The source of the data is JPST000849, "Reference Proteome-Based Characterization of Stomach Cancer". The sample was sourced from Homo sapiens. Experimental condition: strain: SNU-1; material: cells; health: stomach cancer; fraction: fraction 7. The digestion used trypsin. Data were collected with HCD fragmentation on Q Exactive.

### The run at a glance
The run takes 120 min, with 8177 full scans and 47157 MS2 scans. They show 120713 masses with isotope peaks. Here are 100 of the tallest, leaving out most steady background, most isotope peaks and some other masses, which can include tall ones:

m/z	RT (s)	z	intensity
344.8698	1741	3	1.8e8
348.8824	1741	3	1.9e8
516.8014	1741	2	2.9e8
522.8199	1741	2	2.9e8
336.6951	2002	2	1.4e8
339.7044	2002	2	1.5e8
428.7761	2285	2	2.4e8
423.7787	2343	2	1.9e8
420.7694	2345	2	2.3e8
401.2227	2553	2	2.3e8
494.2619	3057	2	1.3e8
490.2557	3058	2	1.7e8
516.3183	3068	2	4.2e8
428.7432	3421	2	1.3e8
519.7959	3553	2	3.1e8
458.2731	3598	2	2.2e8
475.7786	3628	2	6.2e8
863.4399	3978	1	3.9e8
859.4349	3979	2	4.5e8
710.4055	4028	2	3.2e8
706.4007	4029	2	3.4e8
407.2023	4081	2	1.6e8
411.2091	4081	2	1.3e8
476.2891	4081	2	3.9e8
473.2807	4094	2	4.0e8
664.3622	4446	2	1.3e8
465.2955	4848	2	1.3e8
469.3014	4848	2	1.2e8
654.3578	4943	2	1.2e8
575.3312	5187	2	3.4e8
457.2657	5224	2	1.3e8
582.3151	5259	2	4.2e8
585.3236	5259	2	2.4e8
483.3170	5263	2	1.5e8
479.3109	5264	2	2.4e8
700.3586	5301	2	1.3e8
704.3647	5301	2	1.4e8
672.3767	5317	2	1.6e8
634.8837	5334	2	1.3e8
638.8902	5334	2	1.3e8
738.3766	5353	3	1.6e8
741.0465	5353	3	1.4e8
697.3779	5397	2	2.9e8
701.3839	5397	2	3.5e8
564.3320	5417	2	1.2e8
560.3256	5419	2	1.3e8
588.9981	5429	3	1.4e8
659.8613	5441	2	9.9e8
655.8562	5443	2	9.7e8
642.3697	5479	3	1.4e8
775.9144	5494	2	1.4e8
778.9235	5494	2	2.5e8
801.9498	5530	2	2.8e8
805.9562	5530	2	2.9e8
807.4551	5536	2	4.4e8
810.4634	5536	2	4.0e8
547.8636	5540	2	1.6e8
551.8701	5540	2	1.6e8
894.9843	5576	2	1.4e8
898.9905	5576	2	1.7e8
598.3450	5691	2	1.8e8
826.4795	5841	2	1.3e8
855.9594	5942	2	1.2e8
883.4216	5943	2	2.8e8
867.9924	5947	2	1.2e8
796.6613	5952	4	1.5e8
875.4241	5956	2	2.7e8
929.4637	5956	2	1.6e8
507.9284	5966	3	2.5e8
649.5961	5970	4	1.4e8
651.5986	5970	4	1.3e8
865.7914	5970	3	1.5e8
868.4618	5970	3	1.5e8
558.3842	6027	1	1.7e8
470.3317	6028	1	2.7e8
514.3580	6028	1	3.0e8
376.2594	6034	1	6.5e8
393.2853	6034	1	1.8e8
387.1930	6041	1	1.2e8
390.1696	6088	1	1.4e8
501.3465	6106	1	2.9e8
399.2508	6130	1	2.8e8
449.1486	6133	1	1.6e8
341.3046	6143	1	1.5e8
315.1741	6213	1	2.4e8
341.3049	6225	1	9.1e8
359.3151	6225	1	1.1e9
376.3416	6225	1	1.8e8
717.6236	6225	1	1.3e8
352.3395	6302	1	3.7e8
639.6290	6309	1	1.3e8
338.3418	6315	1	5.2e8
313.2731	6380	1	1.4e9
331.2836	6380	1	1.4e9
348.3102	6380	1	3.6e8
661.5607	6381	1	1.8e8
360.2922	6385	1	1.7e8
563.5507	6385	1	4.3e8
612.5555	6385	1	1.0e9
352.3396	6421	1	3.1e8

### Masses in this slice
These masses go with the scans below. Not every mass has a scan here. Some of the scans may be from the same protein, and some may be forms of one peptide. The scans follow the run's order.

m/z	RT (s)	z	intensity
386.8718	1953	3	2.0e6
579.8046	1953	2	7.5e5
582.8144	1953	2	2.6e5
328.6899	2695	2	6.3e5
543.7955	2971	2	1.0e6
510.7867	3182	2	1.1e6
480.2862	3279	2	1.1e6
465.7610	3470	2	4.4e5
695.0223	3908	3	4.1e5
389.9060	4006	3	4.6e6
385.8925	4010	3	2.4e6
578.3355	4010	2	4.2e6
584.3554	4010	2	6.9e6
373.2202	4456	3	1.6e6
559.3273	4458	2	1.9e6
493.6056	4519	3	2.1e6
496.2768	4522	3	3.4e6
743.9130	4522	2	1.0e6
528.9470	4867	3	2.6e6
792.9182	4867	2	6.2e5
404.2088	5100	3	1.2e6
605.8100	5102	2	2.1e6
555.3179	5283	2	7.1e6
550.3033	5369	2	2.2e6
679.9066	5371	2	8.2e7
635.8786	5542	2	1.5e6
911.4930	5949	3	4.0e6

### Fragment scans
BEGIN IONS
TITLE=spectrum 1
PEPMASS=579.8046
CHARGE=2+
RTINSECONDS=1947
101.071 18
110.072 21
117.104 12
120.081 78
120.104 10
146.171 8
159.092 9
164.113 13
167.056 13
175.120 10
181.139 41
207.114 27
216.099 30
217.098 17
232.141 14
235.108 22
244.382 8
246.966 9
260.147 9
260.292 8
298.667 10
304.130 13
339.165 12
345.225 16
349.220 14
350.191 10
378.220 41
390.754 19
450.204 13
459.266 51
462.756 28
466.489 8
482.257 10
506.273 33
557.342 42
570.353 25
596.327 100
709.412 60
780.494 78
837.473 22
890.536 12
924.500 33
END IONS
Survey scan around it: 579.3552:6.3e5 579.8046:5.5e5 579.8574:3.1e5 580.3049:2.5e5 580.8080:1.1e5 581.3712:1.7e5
Top candidate: FSSQIHNLGR
Chance of being right: 0.99
Protein: Lysyl oxidase homolog 3 (LOXL3, P58215)
Annotation:
101.071,Imm-Q
110.072,Imm-H
120.081,Imm-F
175.120,y1
207.114,a2
216.099,internal SQ
217.098,b2-18
232.141,y2
235.108,b2
298.667,y5^2
304.130,b3-18
345.225,y3
450.204,b4
459.266,y4
462.756,y8^2
506.273,y9^2
596.327,y5
709.412,y6
837.473,y7
924.500,y8

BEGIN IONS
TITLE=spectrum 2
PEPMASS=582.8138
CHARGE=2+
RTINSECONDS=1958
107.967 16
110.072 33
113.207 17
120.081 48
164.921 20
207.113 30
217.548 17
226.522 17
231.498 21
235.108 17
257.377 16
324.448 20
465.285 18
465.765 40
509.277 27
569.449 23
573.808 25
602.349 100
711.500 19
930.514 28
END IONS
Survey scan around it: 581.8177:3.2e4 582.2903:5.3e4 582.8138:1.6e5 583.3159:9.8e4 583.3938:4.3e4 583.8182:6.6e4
Relative to scan 1, this peptide measures about 6.02 Da heavier. Recurring here: scan 1's b2. Moved by the same mass, divided by the ion's charge: that scan's y4 to 465.285, y5 to 602.349, y8 to 930.514, y8^2 to 465.765, y9^2 to 509.277.
Top candidate: FSSQIHNLGR(+6.02)
Chance of being right: 0.65
Lower-ranked matches: other (0.35)
Protein: Lysyl oxidase homolog 3 (LOXL3, P58215), if the peptide is right
Annotation:
110.072,Imm-H
120.081,Imm-F
207.113,a2
235.108,b2
465.285,y4
465.765,y8^2
509.277,y9^2
573.808,p-18^2
602.349,y5
930.514,y8

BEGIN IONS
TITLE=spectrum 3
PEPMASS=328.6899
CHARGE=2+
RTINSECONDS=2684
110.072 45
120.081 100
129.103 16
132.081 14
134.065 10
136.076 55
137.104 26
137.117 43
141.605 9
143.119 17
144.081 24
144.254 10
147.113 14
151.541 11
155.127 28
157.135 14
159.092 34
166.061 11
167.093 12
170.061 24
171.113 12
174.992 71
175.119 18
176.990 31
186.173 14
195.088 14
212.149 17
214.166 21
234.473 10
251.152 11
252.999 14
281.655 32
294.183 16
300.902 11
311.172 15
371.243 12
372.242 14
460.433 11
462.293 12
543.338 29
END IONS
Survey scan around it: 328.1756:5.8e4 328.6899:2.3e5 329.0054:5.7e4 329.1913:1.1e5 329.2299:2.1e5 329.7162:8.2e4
Top candidate: no reliable match

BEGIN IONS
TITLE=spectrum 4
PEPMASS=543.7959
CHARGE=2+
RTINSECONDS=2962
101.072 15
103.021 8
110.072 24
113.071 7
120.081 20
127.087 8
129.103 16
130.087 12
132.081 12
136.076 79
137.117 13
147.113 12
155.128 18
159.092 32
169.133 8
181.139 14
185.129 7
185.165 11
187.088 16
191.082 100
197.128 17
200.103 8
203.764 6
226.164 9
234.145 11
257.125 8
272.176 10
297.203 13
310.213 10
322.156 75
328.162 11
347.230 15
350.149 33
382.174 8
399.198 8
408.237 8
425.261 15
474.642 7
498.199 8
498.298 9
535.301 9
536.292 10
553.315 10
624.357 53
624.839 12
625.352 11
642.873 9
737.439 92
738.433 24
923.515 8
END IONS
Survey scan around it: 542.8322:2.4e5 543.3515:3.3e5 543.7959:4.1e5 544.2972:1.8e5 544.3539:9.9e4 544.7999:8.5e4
Top candidate: YWLAQQAAK(+8.01)
Chance of being right: 0.99
Protein: Large ribosomal subunit protein bL9m (MRPL9, Q9BYD2)
Annotation:
101.072,Imm-Q
136.076,Imm-Y
137.117,y1-18
155.128,y1
159.092,Imm-W
185.129,internal LA
200.103,internal AQ
226.164,y2
257.125,internal QQ
297.203,y3
322.156,a2
328.162,internal AQQ
350.149,b2
399.198,internal AQQA
408.237,y4-17
425.261,y4
536.292,y5-17
553.315,y5
624.357,y6
737.439,y7
923.515,y8

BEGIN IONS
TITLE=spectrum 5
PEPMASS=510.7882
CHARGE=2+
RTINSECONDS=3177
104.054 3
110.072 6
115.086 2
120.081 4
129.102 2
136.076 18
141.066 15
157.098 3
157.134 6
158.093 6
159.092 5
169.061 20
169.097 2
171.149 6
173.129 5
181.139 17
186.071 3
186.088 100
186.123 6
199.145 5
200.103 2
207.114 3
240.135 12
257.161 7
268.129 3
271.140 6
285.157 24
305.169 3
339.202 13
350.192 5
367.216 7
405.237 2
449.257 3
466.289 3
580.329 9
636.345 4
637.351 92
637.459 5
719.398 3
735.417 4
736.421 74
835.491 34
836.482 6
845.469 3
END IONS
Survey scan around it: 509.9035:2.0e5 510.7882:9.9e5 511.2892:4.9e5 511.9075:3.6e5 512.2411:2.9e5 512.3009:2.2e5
Top candidate: ANVVGNVWR(+6.02)
Chance of being right: 0.99
Protein: Mannosyl-oligosaccharide glucosidase (MOGS, Q13724)
Annotation:
129.102,internal VG-28
157.098,internal VG
158.093,a2
159.092,Imm-W
169.061,b2-17
171.149,internal VV-28
181.139,y1
186.088,b2
199.145,internal VV
257.161,a3
268.129,b3-17
271.140,internal VGN
285.157,b3
350.192,y2-17
367.216,y2
449.257,y3-17
466.289,y3
580.329,y4
636.345,b7-18
637.351,y5
719.398,y6-17
736.421,y6
835.491,y7

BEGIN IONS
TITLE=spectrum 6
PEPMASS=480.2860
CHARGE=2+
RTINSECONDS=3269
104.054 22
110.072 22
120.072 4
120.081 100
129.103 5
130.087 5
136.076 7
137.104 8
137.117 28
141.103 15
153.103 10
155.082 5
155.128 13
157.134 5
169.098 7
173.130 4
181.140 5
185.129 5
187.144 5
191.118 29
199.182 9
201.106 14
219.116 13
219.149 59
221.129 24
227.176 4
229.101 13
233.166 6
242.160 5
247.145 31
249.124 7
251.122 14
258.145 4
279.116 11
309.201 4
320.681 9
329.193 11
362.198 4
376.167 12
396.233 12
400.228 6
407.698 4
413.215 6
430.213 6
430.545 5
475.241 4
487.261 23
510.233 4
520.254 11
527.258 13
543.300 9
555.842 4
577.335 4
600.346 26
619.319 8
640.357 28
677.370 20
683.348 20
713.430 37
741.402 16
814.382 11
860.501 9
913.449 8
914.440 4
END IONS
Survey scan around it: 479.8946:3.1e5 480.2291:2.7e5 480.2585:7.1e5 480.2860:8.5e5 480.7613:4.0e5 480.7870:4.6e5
Top candidate: VFLISASSK(+8.01)
Chance of being right: 0.99
Protein: Ran-binding protein 3 (RANBP3, Q9H6Z4)
Annotation:
120.081,Imm-F
137.117,y1-18
155.128,y1
219.149,a2
242.160,y2
247.145,b2
329.193,y3
400.228,y4
487.261,y5
600.346,y6
713.430,y7
860.501,y8

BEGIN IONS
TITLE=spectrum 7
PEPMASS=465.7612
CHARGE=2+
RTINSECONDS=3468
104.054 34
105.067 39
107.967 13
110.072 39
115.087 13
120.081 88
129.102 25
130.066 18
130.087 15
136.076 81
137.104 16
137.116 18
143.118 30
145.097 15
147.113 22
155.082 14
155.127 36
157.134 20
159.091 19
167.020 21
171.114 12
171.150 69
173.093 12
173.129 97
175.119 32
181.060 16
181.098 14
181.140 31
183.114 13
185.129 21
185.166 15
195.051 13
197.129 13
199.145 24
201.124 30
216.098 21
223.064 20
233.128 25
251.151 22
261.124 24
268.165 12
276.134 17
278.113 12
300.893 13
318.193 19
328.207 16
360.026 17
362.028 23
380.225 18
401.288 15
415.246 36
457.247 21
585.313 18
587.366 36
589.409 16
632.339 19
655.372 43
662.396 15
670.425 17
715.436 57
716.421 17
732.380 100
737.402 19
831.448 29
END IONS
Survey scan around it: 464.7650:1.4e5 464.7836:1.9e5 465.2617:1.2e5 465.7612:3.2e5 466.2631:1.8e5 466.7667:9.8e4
Top candidate: VVFQEFR(+6.02)
Chance of being right: 0.99
Protein: Myosin-9 (MYH9, P35579)
Annotation:
120.081,Imm-F
171.150,a2
181.140,y1
199.145,b2
328.207,y2
457.247,y3
585.313,y4
732.380,y5
831.448,y6

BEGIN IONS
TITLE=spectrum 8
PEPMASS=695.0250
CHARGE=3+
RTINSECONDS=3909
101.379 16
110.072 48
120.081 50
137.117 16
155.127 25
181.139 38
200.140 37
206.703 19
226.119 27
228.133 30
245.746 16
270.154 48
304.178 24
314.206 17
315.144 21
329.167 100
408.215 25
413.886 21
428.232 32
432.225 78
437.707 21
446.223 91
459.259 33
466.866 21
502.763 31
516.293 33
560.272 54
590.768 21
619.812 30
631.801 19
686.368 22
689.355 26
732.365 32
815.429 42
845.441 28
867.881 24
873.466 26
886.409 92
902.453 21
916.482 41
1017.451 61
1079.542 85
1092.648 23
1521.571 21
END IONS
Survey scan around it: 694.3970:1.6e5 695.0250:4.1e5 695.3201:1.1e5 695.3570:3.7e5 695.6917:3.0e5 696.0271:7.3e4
Top candidate: R(+6.02)HEMPPHIYAITDTAYR(+6.02)
Chance of being right: 0.99
Protein: Myosin-9 (MYH9, P35579)
Annotation:
110.072,Imm-H
181.139,y1
329.167,b5^2
437.707,b7-17^2
446.223,b7^2
502.763,b8^2
516.293,y4
560.272,b4
619.812,b10^2
689.355,p-17^3
732.365,y6
845.441,y7
916.482,y8
1079.542,y9

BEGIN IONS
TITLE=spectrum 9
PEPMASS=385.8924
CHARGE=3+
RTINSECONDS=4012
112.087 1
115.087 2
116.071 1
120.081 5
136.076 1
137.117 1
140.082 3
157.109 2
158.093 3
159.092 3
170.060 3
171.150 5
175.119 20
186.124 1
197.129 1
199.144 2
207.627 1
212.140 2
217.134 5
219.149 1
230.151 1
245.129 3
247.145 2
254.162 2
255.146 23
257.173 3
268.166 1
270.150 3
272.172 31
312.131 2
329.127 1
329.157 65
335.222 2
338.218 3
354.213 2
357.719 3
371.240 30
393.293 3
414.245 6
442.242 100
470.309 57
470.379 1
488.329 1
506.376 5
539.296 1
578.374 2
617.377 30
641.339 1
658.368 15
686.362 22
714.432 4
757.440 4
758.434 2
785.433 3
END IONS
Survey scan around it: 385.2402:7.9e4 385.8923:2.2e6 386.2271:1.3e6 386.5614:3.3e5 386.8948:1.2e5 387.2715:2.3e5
Top candidate: RGDLPFVVPR
Chance of being right: 0.99
Protein: Myosin-9 (MYH9, P35579)
Annotation:
112.087,Imm-R-17
120.081,Imm-F
157.109,y1-18
158.093,y1-17
171.150,internal VV-28
175.119,y1
186.124,y3^2
197.129,internal VP
199.144,internal VV
217.134,internal PF-28
219.149,internal FV-28
245.129,internal PF
247.145,internal FV
254.162,y2-18
255.146,y2-17
270.150,b5^2
272.172,y2
312.131,b3-17
329.157,b3
354.213,y3-17
357.719,y6^2
371.240,y3
414.245,a4
442.242,b4
470.309,y4
539.296,b5
617.377,y5
658.368,a6
686.362,b6
714.432,y6
757.440,a7
785.433,b7

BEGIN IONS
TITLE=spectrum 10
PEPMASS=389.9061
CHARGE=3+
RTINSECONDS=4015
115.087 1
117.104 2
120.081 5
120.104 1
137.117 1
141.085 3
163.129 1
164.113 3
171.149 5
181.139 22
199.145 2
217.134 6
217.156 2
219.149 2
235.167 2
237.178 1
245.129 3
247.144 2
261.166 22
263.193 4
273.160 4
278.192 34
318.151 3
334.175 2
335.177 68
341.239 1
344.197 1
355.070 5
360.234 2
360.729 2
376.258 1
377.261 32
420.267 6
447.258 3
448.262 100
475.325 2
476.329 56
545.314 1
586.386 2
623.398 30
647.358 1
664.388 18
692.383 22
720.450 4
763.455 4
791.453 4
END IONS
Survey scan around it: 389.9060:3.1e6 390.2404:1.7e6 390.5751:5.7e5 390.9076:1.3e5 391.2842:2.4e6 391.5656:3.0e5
Top candidate: R(+6.02)GDLPFVVPR(+6.02)
Chance of being right: 0.99
Protein: Myosin-9 (MYH9, P35579)
Annotation:
120.081,Imm-F
163.129,y1-18
164.113,y1-17
171.149,internal VV-28
181.139,y1
199.145,internal VV
217.134,internal PF-28
219.149,internal FV-28
245.129,internal PF
247.144,internal FV
261.166,y2-17
273.160,b5^2
278.192,y2
318.151,b3-17
335.177,b3
344.197,internal PFV
360.234,y3-17
360.729,y6^2
377.261,y3
420.267,a4
448.262,b4
476.329,y4
545.314,b5
623.398,y5
664.388,a6
692.383,b6
720.450,y6
763.455,a7
791.453,b7

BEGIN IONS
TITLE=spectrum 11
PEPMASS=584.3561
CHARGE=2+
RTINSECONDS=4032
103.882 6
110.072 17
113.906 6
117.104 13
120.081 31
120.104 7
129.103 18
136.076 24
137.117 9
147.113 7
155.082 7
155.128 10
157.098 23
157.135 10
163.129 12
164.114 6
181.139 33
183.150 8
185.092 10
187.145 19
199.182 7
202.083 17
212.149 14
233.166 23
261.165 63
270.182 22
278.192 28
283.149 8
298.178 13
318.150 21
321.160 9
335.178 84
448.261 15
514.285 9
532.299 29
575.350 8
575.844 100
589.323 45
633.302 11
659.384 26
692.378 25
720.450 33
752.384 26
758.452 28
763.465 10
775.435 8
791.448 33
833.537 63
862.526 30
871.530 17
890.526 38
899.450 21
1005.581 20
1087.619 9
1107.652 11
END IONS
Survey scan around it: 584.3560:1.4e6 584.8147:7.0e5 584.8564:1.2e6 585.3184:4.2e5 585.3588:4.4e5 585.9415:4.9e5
Same neutral mass as scan 10, at another charge and at about the same time. The peaks in common include scan 10's b3, b4, b6, b7, y1, y2 and y6.
Top candidate: R(+6.02)GDLPFVVPR(+6.02)
Chance of being right: 0.99
Protein: Myosin-9 (MYH9, P35579)
Annotation:
120.081,Imm-F
163.129,y1-18
164.114,y1-17
181.139,y1
261.165,y2-17
278.192,y2
318.150,b3-17
335.178,b3
448.261,b4
575.350,p-18^2
575.844,p-17^2
692.378,b6
720.450,y6
791.448,b7
833.537,y7
862.526,a8
890.526,b8
1005.581,y9

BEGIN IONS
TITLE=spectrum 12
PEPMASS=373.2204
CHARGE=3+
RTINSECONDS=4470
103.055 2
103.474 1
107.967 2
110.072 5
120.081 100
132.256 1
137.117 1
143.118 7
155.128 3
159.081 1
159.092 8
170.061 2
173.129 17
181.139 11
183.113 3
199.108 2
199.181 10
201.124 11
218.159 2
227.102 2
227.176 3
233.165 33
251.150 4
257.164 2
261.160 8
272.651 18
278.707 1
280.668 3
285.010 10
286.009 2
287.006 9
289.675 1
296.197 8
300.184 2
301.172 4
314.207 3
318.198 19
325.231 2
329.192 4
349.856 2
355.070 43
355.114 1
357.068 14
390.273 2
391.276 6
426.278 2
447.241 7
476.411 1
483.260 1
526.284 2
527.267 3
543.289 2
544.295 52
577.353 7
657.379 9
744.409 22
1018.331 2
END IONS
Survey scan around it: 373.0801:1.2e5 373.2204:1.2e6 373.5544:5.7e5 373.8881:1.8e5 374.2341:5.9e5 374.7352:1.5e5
Top candidate: FLLSLPEHR(+6.02)
Chance of being right: 0.99
Protein: 26S proteasome non-ATPase regulatory subunit 6 (PSMD6, Q15008)
Annotation:
110.072,Imm-H
120.081,Imm-F
173.129,internal LS-28
181.139,y1
183.113,internal LS-18
199.108,internal PE-28
199.181,internal LL-28
201.124,internal LS
227.102,internal PE
227.176,internal LL
233.165,a2
261.160,b2
272.651,y4^2
296.197,internal LLS-18
301.172,y2-17
314.207,internal LLS
318.198,y2
329.192,y5^2
447.241,y3
526.284,y4-18
527.267,y4-17
544.295,y4
657.379,y5
744.409,y6

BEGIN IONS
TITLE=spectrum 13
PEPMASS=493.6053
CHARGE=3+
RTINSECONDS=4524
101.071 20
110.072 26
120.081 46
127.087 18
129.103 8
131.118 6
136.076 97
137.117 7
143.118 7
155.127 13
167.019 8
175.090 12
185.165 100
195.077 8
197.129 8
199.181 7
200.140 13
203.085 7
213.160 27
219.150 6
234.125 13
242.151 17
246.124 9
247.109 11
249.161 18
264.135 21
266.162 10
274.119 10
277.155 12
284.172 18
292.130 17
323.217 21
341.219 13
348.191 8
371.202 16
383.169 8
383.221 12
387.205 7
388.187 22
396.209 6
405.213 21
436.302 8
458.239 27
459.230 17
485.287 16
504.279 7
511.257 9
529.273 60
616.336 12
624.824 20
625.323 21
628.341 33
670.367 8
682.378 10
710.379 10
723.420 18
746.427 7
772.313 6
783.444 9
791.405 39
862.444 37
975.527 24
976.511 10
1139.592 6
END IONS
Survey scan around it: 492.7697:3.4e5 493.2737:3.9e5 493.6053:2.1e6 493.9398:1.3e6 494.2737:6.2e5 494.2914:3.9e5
Top candidate: VIQYLAYVASSHK
Chance of being right: 0.99
Protein: Myosin-9 (MYH9, P35579)
Annotation:
101.071,Imm-Q
110.072,Imm-H
129.103,y1-18
136.076,Imm-Y
185.165,a2
213.160,b2
242.151,internal IQ
249.161,internal YL-28
264.135,internal QY-28
266.162,y2-18
277.155,internal YL
284.172,y2
292.130,internal QY
341.219,b3
348.191,internal YLA
371.202,y3
383.169,internal ASSH
387.205,y7-18^2
396.209,y7^2
405.213,internal IQY
458.239,y4
504.279,b4
511.257,y5-18
529.273,y5
624.824,y11-18^2
625.323,y11-18^2 M+1
628.341,y6
791.405,y7
862.444,y8
975.527,y9

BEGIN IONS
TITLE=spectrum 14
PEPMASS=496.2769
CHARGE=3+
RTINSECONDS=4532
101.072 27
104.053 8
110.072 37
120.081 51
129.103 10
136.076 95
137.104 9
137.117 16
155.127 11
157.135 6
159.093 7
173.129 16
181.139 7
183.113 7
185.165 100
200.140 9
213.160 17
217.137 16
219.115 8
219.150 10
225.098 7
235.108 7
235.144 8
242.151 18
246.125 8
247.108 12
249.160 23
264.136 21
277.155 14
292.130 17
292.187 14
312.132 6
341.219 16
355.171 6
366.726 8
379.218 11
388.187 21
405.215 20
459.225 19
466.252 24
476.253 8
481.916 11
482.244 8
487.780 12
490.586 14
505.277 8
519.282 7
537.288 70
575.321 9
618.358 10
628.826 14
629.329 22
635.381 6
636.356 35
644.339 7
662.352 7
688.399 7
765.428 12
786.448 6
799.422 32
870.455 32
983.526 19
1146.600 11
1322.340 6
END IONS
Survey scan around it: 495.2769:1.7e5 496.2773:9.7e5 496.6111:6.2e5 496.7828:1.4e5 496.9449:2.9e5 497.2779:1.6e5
Compared with scan 13, the neutral mass is about 8.01 Da heavier. Shared peaks include that scan's b2 and b3. Moved by the same mass: that scan's y2 to 292.187, y3 to 379.218, y4 to 466.252, y5 to 537.288, y6 to 636.356.
Top candidate: VIQYLAYVASSHK(+8.01)
Chance of being right: 0.99
Protein: Myosin-9 (MYH9, P35579)
Annotation:
101.072,Imm-Q
110.072,Imm-H
136.076,Imm-Y
137.117,y1-18
155.127,y1
185.165,a2
213.160,b2
225.098,internal SH
235.108,internal AY
242.151,internal IQ
249.160,internal YL-28
264.136,internal QY-28
277.155,internal YL
292.130,internal QY
292.187,y2
312.132,internal SSH
341.219,b3
379.218,y3
405.215,internal IQY
466.252,y4
476.253,internal QYLA
519.282,y5-18
537.288,y5
628.826,y11-18^2
629.329,y11-17^2
636.356,y6
688.399,b6
799.422,y7
870.455,y8
1146.600,y10

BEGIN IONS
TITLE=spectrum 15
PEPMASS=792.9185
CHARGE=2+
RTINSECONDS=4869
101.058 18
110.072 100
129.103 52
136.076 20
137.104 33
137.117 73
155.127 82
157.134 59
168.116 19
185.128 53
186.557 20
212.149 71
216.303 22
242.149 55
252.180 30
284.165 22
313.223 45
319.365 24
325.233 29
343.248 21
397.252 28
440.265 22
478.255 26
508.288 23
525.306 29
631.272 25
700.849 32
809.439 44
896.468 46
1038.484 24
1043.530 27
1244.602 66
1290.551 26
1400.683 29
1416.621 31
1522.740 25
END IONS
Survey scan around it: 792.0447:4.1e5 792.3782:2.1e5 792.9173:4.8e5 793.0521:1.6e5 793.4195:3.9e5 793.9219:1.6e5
Top candidate: ALGVSNFSHFQIEK(+8.01)
Chance of being right: 0.99
Protein: Aldo-keto reductase family 1 member B10 (AKR1B10, O60218)
Annotation:
110.072,Imm-H
137.117,y1-18
155.127,y1
157.134,a2
185.128,b2
242.149,b3
284.165,y2
397.252,y3
508.288,y4-17
525.306,y4
700.849,y12^2
809.439,y6
896.468,y7
1043.530,y8
1244.602,y10
1400.683,y12

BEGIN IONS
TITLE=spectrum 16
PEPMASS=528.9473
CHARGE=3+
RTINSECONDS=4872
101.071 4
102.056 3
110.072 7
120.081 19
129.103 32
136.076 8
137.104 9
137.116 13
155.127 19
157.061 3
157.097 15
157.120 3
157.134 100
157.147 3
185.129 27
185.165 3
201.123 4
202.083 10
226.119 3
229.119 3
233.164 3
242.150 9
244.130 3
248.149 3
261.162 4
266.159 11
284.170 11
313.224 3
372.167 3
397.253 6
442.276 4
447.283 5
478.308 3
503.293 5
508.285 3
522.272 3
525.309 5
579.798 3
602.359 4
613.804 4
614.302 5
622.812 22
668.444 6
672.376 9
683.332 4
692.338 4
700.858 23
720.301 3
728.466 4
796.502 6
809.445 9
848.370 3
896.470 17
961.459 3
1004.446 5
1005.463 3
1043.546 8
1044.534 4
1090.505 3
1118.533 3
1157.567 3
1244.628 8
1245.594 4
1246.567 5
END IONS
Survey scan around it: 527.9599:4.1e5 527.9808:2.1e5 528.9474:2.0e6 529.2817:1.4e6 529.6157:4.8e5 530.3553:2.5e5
Same neutral mass as scan 15, at another charge and at about the same time. Recurring here: scan 15's y2, y3, y4, y6, y7, y8, y10 and y12^2.
Top candidate: ALGVSNFSHFQIEK(+8.01)
Chance of being right: 0.99
Protein: Aldo-keto reductase family 1 member B10 (AKR1B10, O60218)
Annotation:
101.071,Imm-Q
102.056,Imm-E
110.072,Imm-H
120.081,Imm-F
129.103,internal GV-28
137.116,y1-18
155.127,y1
157.097,internal GV
157.134,a2
185.129,b2
202.083,internal SN
226.119,internal GVS-18
242.150,b3
244.130,internal GVS
266.159,y2-18
284.170,y2
372.167,internal FSH
397.253,y3
508.285,y4-17
522.272,y8^2
525.309,y4
613.804,y10-18^2
614.302,y10-17^2
622.812,y10^2
672.376,y5
692.338,y12-17^2
700.858,y12^2
809.445,y6
896.470,y7
1043.546,y8
1157.567,y9
1244.628,y10

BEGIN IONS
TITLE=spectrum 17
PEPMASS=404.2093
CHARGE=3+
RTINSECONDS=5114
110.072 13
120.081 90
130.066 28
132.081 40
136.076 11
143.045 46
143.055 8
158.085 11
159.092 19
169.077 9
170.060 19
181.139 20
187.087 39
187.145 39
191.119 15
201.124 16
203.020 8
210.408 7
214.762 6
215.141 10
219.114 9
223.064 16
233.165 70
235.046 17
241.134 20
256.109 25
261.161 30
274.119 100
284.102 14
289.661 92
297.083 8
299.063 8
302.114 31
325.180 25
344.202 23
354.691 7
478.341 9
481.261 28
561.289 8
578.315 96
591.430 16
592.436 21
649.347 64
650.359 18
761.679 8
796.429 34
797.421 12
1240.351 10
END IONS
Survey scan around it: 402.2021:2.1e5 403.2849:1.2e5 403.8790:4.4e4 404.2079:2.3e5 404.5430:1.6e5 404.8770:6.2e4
Top candidate: DWLFAPHYR(+6.02)
Chance of being right: 0.99
Protein: 26S proteasome non-ATPase regulatory subunit 6 (PSMD6, Q15008)
Annotation:
110.072,Imm-H
120.081,Imm-F
136.076,Imm-Y
159.092,Imm-W
181.139,y1
191.119,internal FA-28
219.114,internal FA
233.165,internal LF-28
241.134,y3^2
261.161,internal LF
274.119,a2
284.102,b2-18
289.661,y4^2
302.114,b2
325.180,y5^2
344.202,y2
481.261,y3
561.289,y4-17
578.315,y4
649.347,y5
796.429,y6

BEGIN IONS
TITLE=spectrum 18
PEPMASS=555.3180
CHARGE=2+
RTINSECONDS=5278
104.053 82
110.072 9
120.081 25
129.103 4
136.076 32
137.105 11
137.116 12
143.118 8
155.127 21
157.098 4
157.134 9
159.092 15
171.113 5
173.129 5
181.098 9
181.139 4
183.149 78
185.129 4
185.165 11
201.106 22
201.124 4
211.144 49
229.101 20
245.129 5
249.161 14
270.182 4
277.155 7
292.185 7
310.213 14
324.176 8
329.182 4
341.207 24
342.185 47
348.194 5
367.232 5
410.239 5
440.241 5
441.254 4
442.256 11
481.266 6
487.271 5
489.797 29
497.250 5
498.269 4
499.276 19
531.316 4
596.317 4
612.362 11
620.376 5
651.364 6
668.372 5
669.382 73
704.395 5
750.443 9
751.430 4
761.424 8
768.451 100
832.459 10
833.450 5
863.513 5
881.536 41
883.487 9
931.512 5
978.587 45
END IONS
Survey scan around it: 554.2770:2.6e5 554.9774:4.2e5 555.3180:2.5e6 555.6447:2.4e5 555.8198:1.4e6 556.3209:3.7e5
Top candidate: MPIVGLGTWK(+8.01)
Chance of being right: 0.99
Protein: Aldo-keto reductase family 1 member B10 (AKR1B10, O60218)
Annotation:
104.053,Imm-M
129.103,internal VG-28
137.116,y1-18
143.118,internal GL-28
155.127,y1
157.098,internal VG
159.092,Imm-W
171.113,internal GL
183.149,internal PI-28
201.106,a2
211.144,internal PI
229.101,b2
270.182,internal IVG
310.213,internal PIV
324.176,b3-18
329.182,internal GLGT
341.207,y2
342.185,b3
367.232,internal PIVG
441.254,b4
442.256,y3
481.266,y4-18
489.797,y9^2
499.276,y4
612.362,y5
669.382,y6
750.443,y7-18
768.451,y7
881.536,y8
978.587,y9

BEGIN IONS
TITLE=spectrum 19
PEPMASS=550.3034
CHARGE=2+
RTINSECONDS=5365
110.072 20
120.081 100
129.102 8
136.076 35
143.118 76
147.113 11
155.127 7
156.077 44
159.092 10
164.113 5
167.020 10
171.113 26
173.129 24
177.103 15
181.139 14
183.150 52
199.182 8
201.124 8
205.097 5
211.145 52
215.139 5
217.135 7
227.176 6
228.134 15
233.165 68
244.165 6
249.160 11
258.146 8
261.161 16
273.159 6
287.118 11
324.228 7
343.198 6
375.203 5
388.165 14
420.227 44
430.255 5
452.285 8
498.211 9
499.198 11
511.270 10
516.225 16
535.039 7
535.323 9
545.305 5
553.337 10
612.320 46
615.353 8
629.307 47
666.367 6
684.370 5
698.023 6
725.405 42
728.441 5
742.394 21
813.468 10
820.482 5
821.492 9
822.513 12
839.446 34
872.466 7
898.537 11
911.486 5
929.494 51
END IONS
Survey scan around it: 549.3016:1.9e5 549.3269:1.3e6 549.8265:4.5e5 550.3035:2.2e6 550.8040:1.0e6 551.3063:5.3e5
Top candidate: GIGFLTSGWR(+6.02)
Chance of being right: 0.99
Protein: Large ribosomal subunit protein mL41 (MRPL41, Q8IXM3)
Annotation:
120.081,Imm-F
143.118,a2
159.092,Imm-W
164.113,y1-17
171.113,b2
181.139,y1
228.134,b3
375.203,b4
511.270,y4
612.320,y5
725.405,y6
872.466,y7
911.486,y8-18
929.494,y8

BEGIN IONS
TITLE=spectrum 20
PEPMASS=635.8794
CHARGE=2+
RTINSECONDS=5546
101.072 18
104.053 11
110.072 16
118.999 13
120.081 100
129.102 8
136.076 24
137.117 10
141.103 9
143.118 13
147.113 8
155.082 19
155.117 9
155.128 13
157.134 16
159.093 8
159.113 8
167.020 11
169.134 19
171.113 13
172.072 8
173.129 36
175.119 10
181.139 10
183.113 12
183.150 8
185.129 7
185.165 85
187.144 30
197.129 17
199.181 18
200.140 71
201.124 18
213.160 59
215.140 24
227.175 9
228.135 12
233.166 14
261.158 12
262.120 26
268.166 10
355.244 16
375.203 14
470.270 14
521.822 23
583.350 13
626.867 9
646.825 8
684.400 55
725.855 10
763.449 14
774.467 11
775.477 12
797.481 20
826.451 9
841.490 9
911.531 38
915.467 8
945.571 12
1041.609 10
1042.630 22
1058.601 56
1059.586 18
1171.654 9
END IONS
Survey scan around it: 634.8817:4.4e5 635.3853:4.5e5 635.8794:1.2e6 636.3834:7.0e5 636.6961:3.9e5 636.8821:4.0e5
Top candidate: VLFNITLDSIK(+8.01)
Chance of being right: 0.99
Protein: Chaperone Ric-8A (RIC8A, Q9NPQ8)
Annotation:
120.081,Imm-F
137.117,y1-18
155.128,y1
185.165,a2
213.160,b2
355.244,y3
375.203,internal LFN
470.270,y4
583.350,y5
626.867,p-18^2
684.400,y6
797.481,y7
911.531,y8
1058.601,y9

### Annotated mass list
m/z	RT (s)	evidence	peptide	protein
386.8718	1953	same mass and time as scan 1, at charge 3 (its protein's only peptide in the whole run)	FSSQIHNLGR	LOXL3 (rests on one peptide)
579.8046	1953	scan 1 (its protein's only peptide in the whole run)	FSSQIHNLGR	LOXL3 (rests on one peptide)
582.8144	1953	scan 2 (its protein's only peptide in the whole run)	FSSQIHNLGR(+6.02) (uncertain)	LOXL3, if the peptide is right (rests on one peptide)
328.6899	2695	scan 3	unassigned	-
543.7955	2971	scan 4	YWLAQQAAK(+8.01)	MRPL9
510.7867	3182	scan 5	ANVVGNVWR(+6.02)	MOGS
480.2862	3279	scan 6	VFLISASSK(+8.01)	RANBP3
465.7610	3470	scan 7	VVFQEFR(+6.02)	MYH9
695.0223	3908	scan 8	R(+6.02)HEMPPHIYAITDTAYR(+6.02)	MYH9
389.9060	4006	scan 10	R(+6.02)GDLPFVVPR(+6.02)	MYH9
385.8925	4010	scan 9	RGDLPFVVPR	MYH9
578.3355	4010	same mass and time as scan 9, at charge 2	RGDLPFVVPR	MYH9
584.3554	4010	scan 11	R(+6.02)GDLPFVVPR(+6.02)	MYH9
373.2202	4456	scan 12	FLLSLPEHR(+6.02)	PSMD6
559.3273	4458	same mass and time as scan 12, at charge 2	FLLSLPEHR(+6.02)	PSMD6
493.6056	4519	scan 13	VIQYLAYVASSHK	MYH9
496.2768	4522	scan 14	VIQYLAYVASSHK(+8.01)	MYH9
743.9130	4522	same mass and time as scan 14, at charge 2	VIQYLAYVASSHK(+8.01)	MYH9
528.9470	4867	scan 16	ALGVSNFSHFQIEK(+8.01)	AKR1B10
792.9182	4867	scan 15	ALGVSNFSHFQIEK(+8.01)	AKR1B10
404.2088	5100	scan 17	DWLFAPHYR(+6.02)	PSMD6
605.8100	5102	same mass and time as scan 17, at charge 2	DWLFAPHYR(+6.02)	PSMD6
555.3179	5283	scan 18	MPIVGLGTWK(+8.01)	AKR1B10
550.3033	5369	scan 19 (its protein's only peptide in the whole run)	GIGFLTSGWR(+6.02)	MRPL41 (rests on one peptide)
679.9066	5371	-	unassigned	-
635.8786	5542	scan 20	VLFNITLDSIK(+8.01)	RIC8A
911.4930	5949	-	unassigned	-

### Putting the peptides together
- Scans 7, 8, 9, 10, 11, 13 and 14: 4 peptides of Myosin-9 (MYH9, P35579). These scans cover residues 143-159, 187-199, 712-718 and 1923-1932 of its 1960 residues.
- Scans 12 and 17: 2 peptides of 26S proteasome non-ATPase regulatory subunit 6 (PSMD6, Q15008). These scans cover residues 24-32 and 285-293 of its 389 residues.
- Scans 15, 16 and 18: 2 peptides of Aldo-keto reductase family 1 member B10 (AKR1B10, O60218). These scans cover residues 13-22 and 156-169 of its 316 residues.